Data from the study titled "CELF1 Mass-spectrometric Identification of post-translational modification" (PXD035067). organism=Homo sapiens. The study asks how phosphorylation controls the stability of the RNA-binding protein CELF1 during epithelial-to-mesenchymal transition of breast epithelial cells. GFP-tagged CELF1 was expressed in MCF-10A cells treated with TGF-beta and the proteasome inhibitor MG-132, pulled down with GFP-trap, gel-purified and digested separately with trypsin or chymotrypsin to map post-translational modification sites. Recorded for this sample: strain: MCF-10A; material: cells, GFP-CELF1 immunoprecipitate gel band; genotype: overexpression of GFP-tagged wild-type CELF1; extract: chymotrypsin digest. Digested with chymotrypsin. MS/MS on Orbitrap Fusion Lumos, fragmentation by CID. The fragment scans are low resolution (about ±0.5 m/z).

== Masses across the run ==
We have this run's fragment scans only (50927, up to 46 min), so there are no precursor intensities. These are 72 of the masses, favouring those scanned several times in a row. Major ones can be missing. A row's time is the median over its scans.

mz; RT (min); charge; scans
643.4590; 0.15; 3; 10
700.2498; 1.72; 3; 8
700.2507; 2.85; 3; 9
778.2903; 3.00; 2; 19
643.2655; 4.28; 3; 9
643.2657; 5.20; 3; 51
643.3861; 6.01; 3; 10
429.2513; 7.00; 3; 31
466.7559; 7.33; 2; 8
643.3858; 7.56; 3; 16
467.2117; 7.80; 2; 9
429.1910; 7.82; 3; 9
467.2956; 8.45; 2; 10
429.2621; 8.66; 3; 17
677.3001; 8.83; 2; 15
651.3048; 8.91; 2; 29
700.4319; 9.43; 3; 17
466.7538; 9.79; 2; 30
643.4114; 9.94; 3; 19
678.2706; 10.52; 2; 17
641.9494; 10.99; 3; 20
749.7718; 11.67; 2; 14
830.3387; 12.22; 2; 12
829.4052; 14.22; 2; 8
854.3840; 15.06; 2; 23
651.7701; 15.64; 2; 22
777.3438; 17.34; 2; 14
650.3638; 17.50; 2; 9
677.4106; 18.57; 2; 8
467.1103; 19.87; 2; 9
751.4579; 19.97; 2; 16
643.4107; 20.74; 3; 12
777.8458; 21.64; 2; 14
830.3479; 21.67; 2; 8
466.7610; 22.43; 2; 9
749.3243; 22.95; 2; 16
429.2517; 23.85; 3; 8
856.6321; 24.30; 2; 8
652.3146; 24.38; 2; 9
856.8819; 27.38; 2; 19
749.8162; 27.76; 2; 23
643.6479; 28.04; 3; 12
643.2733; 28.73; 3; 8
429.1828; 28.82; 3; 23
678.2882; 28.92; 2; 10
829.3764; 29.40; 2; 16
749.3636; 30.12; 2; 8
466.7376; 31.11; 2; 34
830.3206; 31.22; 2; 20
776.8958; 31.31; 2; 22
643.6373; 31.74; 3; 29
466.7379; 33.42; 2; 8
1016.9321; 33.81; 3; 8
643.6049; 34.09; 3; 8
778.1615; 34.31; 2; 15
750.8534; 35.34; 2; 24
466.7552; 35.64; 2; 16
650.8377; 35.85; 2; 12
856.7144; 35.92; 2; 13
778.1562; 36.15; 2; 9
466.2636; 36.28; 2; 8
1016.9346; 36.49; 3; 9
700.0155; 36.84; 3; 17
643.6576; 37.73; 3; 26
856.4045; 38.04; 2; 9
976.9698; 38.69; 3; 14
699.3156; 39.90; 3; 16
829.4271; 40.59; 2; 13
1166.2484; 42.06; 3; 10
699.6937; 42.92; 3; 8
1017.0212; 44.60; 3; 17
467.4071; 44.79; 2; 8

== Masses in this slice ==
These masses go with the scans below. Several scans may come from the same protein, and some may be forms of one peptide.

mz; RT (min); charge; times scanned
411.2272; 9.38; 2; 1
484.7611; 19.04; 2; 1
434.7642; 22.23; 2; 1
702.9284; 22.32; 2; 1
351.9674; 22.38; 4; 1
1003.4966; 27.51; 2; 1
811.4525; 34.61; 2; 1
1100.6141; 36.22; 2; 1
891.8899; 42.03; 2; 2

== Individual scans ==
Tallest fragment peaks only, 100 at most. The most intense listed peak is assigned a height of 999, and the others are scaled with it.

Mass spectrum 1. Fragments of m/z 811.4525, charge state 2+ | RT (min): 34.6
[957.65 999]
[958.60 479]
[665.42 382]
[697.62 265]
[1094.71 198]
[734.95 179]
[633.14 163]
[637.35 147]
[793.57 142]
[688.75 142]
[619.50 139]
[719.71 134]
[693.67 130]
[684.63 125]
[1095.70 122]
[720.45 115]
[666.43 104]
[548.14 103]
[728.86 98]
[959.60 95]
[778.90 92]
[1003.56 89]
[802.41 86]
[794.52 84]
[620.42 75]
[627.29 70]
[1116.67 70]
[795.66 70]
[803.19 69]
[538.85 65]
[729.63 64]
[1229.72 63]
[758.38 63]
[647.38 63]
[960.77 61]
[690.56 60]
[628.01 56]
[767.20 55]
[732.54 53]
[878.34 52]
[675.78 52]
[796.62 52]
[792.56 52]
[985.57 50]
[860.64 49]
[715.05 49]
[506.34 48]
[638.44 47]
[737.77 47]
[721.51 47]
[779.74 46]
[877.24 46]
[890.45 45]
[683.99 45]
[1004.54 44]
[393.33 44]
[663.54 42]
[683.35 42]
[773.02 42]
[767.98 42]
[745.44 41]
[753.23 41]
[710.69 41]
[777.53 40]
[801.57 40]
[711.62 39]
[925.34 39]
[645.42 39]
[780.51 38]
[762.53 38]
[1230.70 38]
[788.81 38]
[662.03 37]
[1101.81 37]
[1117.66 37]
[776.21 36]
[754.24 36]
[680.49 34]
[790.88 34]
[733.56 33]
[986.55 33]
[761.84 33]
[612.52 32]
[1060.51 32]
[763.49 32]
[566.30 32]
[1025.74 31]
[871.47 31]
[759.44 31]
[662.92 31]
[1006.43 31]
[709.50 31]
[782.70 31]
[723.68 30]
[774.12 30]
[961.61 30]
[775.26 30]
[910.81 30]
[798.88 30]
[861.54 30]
Top hit: VEEGLHPQIIIRAF
Confidence: confident
Runners-up: none in contention
Fragment ions: 393.33 (y3) | 506.34 (y4) | 548.14 (y9(2+)) | 619.50 (y5) | 620.42 (y5 M+1) | 633.14 (y11(2+)) | 637.35 (a6) | 647.38 (b6-18) | 665.42 (b6) | 666.43 (b6 M+1) | 693.67 (b12(2+)) | 697.62 (y12(2+)) | 732.54 (y6) | 762.53 (b7) | 802.41 (precursor-18(2+)) | 860.64 (y7) | 861.54 (y7 M+1) | 890.45 (b8) | 957.65 (y8) | 958.60 (y8 M+1) | 985.57 (b9-18) | 1003.56 (b9) | 1004.54 (b9 M+1) | 1094.71 (y9) | 1095.70 (y9 M+1) | 1116.67 (b10) | 1117.66 (b10 M+1) | 1229.72 (b11) | 1230.70 (b11 M+1)

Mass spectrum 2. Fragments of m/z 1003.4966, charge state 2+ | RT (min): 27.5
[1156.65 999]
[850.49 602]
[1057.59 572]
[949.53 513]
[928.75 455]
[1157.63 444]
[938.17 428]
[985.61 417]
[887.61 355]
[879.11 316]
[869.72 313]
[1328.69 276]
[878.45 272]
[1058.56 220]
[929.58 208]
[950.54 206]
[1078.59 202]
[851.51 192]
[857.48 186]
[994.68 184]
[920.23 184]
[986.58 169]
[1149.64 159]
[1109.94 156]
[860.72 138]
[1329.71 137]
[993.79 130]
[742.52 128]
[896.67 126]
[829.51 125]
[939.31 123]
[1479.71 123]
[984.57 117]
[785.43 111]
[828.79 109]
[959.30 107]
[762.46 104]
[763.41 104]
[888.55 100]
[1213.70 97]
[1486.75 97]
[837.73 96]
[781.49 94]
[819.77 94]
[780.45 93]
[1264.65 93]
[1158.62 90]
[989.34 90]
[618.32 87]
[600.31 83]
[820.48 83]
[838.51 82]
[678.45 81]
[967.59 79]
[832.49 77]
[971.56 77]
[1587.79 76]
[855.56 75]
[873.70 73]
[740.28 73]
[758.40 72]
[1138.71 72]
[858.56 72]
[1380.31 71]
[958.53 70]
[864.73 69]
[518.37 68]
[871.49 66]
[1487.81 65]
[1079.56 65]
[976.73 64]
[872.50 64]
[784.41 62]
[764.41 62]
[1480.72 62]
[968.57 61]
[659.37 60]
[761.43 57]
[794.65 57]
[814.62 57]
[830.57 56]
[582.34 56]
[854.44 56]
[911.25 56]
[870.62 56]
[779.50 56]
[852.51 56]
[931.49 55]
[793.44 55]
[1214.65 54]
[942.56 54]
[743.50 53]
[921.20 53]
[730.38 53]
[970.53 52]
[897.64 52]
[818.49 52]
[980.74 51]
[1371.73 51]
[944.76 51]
Top hit: VDIAKSQDAEVGDGTTSVTL
Confidence: confident
Runners-up: none in contention
Fragment ions: 678.45 (y7) | 742.52 (b7) | 743.50 (b7 M+1) | 793.44 (y8) | 829.51 (a8) | 832.49 (y9-18) | 850.49 (y9) | 851.51 (y9 M+1) | 857.48 (b8) | 858.56 (b8 M+1) | 887.61 (b18(2+) or y18-18(2+)) | 896.67 (y18(2+)) | 931.49 (y10-18) | 938.17 (b19(2+)) | 949.53 (y10) | 950.54 (y10 M+1) | 994.68 (precursor-18(2+)) | 1057.59 (b10) | 1058.56 (b10 M+1) | 1078.59 (y11) | 1079.56 (y11 M+1) | 1138.71 (b11-18) | 1149.64 (y12) | 1156.65 (b11) | 1157.63 (b11 M+1) | 1213.70 (b12) | 1214.65 (b12 M+1) | 1264.65 (y13) | 1328.69 (b13) | 1329.71 (b13 M+1) | 1479.71 (y15) | 1480.72 (y15 M+1) | 1486.75 (b15) | 1487.81 (b15 M+1) | 1587.79 (b16)

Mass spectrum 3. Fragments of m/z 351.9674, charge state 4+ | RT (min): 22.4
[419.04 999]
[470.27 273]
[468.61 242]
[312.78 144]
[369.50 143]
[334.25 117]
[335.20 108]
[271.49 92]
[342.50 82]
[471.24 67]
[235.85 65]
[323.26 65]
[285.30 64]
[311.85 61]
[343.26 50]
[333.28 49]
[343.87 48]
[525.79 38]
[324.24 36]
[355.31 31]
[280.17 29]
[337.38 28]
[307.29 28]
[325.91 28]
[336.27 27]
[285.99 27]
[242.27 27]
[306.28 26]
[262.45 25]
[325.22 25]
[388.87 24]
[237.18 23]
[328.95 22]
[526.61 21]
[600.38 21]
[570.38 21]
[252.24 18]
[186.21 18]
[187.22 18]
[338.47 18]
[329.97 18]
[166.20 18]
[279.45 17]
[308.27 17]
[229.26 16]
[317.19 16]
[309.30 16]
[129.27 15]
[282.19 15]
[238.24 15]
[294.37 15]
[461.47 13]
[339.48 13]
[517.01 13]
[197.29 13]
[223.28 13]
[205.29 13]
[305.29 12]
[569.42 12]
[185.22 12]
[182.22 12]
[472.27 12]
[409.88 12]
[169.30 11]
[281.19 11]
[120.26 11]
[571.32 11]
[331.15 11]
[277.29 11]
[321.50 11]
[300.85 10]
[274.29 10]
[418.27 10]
Top hit: KLLDVVHPAAKTL
Confidence: confident
Runners-up: none in contention
Fragment ions: 242.27 (b2) | 312.78 (y9(3+)) | 355.31 (b3) | 369.50 (y7(2+)) | 419.04 (y8(2+)) | 468.61 (y9(2+)) | 470.27 (b4) | 471.24 (b4 M+1) | 525.79 (y10(2+)) | 600.38 (y6)

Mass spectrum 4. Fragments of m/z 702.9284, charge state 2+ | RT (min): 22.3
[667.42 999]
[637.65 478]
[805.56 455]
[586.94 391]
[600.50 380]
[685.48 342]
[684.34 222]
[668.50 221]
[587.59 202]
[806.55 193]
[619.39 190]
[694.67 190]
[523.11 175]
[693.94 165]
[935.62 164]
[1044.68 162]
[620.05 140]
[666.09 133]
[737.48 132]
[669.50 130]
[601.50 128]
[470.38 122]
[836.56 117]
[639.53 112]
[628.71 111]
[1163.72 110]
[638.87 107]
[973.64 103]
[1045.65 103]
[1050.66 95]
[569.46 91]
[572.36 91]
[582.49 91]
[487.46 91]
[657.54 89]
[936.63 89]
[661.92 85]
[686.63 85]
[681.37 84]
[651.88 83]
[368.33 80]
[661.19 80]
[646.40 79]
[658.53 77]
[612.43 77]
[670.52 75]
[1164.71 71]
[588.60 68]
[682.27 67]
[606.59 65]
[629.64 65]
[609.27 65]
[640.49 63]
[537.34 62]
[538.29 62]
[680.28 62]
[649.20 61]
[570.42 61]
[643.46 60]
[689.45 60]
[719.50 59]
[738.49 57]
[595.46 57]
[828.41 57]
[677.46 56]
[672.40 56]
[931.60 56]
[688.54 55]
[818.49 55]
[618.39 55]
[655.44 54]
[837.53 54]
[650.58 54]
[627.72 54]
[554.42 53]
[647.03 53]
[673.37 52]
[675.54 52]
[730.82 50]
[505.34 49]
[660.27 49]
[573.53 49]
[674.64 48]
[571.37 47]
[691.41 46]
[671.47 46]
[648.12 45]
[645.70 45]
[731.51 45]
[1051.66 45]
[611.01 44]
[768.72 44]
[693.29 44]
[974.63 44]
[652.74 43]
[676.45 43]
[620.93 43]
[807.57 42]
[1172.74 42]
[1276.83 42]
Top hit: KLLDVVHPAAKTL
Confidence: confident
Runners-up: none in contention
Fragment ions: 470.38 (b4) | 487.46 (b9(2+)) | 523.11 (b10(2+)) | 569.46 (b5) | 582.49 (y11(2+) or y6-18) | 586.94 (b11(2+)) | 600.50 (y6) | 601.50 (y6 M+1) | 637.65 (b12(2+)) | 650.58 (b6-18) | 693.94 (precursor-18(2+)) | 719.50 (y7-18) | 737.48 (y7) | 738.49 (y7 M+1) | 805.56 (b7) | 806.55 (b7 M+1) | 818.49 (y8-18) | 836.56 (y8) | 837.53 (y8 M+1) | 935.62 (y9) | 936.63 (y9 M+1) | 973.64 (b9) | 974.63 (b9 M+1) | 1044.68 (b10) | 1045.65 (b10 M+1) | 1050.66 (y10) | 1051.66 (y10 M+1) | 1163.72 (y11) | 1164.71 (y11 M+1) | 1172.74 (b11) | 1276.83 (y12)

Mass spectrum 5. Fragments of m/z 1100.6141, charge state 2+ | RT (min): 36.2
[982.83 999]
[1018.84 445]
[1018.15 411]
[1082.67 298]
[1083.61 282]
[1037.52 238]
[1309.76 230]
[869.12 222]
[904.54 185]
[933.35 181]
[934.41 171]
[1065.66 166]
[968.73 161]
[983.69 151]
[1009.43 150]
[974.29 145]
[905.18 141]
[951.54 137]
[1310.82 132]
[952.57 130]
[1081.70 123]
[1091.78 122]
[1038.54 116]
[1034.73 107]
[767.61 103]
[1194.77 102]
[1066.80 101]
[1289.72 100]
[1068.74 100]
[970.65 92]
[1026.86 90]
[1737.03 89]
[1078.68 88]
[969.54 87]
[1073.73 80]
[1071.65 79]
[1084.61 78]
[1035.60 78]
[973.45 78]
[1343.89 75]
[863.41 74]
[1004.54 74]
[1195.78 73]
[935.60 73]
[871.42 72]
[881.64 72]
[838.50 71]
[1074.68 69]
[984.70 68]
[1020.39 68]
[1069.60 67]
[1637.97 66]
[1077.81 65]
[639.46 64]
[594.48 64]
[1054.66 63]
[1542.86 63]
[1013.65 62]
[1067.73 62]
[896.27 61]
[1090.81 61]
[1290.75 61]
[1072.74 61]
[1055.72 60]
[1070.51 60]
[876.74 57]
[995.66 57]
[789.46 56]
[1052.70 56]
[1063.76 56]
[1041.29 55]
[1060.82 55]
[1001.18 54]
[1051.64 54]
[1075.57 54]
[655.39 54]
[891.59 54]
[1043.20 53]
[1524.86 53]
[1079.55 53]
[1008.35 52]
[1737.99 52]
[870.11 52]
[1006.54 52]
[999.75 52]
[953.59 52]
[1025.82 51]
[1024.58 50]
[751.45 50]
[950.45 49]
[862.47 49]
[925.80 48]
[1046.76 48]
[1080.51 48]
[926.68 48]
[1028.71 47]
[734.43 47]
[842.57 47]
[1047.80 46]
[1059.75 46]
Top hit: IGIKKVQGGALEDSQLVAGVAF
Confidence: confident
Runners-up: none in contention
Fragment ions: 639.46 (b6) | 767.61 (b7) | 863.41 (b9-18) | 869.12 (b17(2+)) | 881.64 (b9) | 891.59 (y9) | 904.54 (b18(2+)) | 982.83 (b20(2+)) | 1006.54 (y10) | 1018.15 (b21(2+)) | 1065.66 (b11) | 1066.80 (b11 M+1) | 1091.78 (precursor-18(2+)) | 1194.77 (b12) | 1195.78 (b12 M+1) | 1309.76 (b13) | 1310.82 (b13 M+1) | 1524.86 (b15) | 1637.97 (b16) | 1737.03 (b17) | 1737.99 (b17 M+1)

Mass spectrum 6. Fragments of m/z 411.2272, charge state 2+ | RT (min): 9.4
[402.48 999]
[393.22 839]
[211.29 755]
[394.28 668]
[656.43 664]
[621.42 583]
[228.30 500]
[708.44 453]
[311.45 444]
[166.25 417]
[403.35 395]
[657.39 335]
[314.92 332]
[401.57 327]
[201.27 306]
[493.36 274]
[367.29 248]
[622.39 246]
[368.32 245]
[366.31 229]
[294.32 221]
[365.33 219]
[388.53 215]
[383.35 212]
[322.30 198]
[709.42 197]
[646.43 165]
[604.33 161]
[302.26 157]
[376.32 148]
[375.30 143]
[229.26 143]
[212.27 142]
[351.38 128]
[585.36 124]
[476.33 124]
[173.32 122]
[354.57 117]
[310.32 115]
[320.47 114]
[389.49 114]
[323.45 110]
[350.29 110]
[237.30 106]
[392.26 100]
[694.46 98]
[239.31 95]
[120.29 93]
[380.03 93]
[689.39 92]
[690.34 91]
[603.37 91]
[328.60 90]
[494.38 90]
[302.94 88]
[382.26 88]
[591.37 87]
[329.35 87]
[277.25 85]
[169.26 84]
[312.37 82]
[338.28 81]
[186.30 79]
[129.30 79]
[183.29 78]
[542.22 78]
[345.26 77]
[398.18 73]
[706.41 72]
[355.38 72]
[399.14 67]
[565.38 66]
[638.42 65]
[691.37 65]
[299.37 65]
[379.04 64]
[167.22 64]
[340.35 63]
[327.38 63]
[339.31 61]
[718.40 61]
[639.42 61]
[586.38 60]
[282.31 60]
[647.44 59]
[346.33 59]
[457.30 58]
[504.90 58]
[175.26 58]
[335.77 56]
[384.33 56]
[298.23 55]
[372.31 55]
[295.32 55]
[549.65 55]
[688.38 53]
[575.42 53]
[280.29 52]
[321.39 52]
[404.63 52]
Top hit: ISQQKAF
Confidence: confident
Runners-up: none in contention
Fragment ions: 120.29 (immonium F) | 166.25 (y1) | 201.27 (b2) | 237.30 (y2) | 311.45 (y5(2+)) | 329.35 (b3) | 365.33 (y3) | 402.48 (precursor-18(2+)) | 457.30 (b4) | 476.33 (y4-17) | 493.36 (y4) | 494.38 (y4 M+1) | 585.36 (b5) | 586.38 (b5 M+1) | 621.42 (y5) | 622.39 (y5 M+1) | 638.42 (b6-18) | 656.43 (b6) | 657.39 (b6 M+1) | 708.44 (y6) | 709.42 (y6 M+1)

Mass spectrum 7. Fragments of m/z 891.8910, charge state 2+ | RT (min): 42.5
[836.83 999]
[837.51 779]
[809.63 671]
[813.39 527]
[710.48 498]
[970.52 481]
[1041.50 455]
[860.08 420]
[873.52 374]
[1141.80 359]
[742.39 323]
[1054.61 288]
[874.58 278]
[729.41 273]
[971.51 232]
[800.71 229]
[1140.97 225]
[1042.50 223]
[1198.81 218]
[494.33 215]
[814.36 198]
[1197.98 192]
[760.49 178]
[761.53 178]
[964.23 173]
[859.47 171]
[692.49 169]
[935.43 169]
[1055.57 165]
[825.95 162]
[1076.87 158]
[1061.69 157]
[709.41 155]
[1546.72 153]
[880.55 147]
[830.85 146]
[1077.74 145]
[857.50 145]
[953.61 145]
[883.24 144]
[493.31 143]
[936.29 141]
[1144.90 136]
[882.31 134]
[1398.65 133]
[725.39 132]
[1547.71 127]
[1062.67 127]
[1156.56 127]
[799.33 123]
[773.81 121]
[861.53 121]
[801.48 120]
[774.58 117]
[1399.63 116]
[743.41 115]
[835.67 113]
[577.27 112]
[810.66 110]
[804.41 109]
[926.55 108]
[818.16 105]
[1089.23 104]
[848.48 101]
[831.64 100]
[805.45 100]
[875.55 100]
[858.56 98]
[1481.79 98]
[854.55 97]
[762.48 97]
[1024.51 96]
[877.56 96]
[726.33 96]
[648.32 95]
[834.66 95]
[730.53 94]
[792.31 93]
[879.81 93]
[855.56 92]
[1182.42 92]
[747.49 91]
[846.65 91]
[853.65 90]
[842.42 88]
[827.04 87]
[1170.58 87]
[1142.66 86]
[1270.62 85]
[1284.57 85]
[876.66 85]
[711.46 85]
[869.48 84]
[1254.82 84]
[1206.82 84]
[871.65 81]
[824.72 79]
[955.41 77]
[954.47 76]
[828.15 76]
Top hit: GVDINNEDIADNFEAF
Confidence: fairly confident
Runners-up: none in contention
Fragment ions: 725.39 (b7-17) | 742.39 (y6 or b7) | 813.39 (y7) | 814.36 (y7 M+1) | 857.50 (b8) | 858.56 (b8 M+1) | 926.55 (y8) | 970.52 (b9) | 971.51 (b9 M+1) | 1024.51 (b10-17 or y9-17) | 1041.50 (y9) | 1042.50 (y9 M+1) | 1156.56 (b11) | 1170.58 (y10) | 1270.62 (b12) | 1284.57 (y11) | 1398.65 (y12) | 1546.72 (b14) | 1547.71 (b14 M+1)

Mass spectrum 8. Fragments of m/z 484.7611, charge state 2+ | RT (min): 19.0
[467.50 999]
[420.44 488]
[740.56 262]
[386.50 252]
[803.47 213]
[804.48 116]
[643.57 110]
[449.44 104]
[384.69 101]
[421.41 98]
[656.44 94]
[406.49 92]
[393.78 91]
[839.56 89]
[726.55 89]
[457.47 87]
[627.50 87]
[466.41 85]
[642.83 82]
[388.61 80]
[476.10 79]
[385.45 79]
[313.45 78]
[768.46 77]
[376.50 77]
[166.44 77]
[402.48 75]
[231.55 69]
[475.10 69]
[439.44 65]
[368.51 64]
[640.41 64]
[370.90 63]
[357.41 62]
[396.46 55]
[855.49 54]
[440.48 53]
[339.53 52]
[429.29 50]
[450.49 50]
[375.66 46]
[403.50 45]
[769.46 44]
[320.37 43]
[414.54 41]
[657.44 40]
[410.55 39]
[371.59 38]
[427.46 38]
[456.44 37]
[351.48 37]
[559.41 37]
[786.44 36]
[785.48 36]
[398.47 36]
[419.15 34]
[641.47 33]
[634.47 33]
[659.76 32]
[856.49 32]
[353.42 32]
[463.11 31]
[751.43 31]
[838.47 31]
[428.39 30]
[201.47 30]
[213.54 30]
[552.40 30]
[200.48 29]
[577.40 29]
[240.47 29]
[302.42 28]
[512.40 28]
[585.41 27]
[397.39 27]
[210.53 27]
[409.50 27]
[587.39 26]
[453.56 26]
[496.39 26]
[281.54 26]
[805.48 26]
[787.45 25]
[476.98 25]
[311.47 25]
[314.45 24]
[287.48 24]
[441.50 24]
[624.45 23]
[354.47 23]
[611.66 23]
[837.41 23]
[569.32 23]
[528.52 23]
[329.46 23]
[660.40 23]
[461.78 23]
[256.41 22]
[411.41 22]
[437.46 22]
Against scan 6, this peptide measures about 147.07 Da heavier. Shared peaks include that scan's b5 and b6. Moved by the same mass, divided by the ion's charge: that scan's y3 to 512.40 (y4 here), y4 to 640.41 (y5 here), y5 to 768.46 (y6 here), y5(2+) to 384.69 (y6(2+) here), y6 to 855.49 (y7 here).
Top hit: ISQQKAFF
Confidence: confident
Runners-up: none in contention
Fragment ions: 384.69 (y6(2+)) | 512.40 (y4) | 585.41 (b5) | 640.41 (y5) | 641.47 (y5 M+1) | 656.44 (b6) | 657.44 (b6 M+1) | 751.43 (y6-17) | 768.46 (y6) | 769.46 (y6 M+1) | 785.48 (b7-18) | 786.44 (b7-17) | 803.47 (b7) | 804.48 (b7 M+1) | 838.47 (y7-17) | 855.49 (y7) | 856.49 (y7 M+1)

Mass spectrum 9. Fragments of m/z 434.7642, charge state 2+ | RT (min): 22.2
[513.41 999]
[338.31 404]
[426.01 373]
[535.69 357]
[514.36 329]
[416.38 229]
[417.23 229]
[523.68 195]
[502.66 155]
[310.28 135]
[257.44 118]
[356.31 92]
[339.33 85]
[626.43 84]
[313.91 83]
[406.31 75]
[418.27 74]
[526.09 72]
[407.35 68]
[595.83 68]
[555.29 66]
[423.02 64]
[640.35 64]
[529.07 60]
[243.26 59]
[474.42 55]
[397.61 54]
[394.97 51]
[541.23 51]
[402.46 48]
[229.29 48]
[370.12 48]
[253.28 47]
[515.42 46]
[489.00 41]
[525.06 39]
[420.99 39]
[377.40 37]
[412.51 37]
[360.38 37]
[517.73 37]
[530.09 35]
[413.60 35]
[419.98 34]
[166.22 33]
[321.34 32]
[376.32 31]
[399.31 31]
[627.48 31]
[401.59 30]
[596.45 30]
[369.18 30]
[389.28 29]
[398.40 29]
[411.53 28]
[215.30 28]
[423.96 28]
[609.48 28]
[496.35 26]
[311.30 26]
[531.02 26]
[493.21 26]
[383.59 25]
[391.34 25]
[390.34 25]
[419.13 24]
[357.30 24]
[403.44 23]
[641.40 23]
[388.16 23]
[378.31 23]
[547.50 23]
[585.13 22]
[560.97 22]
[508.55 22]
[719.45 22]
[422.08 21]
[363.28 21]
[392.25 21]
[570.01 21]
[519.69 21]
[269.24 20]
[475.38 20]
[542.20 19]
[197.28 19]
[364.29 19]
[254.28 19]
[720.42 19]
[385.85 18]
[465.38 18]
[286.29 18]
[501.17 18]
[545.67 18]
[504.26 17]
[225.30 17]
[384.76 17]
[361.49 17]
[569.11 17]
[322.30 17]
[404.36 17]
Top hit: EIIPRQL
Confidence: confident
Runners-up: none in contention
Fragment ions: 215.30 (a2) | 257.44 (y4(2+)) | 313.91 (y5(2+)) | 338.31 (b3-18) | 356.31 (b3) | 357.30 (b3 M+1) | 399.31 (y3-17) | 416.38 (y3) | 426.01 (precursor-18(2+)) | 496.35 (y4-17) | 513.41 (y4) | 514.36 (y4 M+1) | 626.43 (y5) | 627.48 (y5 M+1)

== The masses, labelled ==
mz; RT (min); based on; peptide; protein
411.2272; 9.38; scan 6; ISQQKAF; CCT7
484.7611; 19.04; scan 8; ISQQKAFF; CCT7
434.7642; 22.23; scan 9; EIIPRQL; CCT7
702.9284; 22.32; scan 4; KLLDVVHPAAKTL; CCT7
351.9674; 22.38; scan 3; KLLDVVHPAAKTL; CCT7
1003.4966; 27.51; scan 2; VDIAKSQDAEVGDGTTSVTL; CCT7
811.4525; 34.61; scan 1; VEEGLHPQIIIRAF; CCT7
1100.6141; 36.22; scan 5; IGIKKVQGGALEDSQLVAGVAF; CCT7
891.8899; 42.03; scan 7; GVDINNEDIADNFEAF; CCT7

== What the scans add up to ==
- Scans 1, 2, 3, 4, 5, 6, 7, 8 and 9: 8 peptides of T-complex protein 1 subunit eta (CCT7, Q99832). These scans cover residues 67-99, 112-125, 168-175, 195-216, 443-449 and 476-491 of its 543 residues.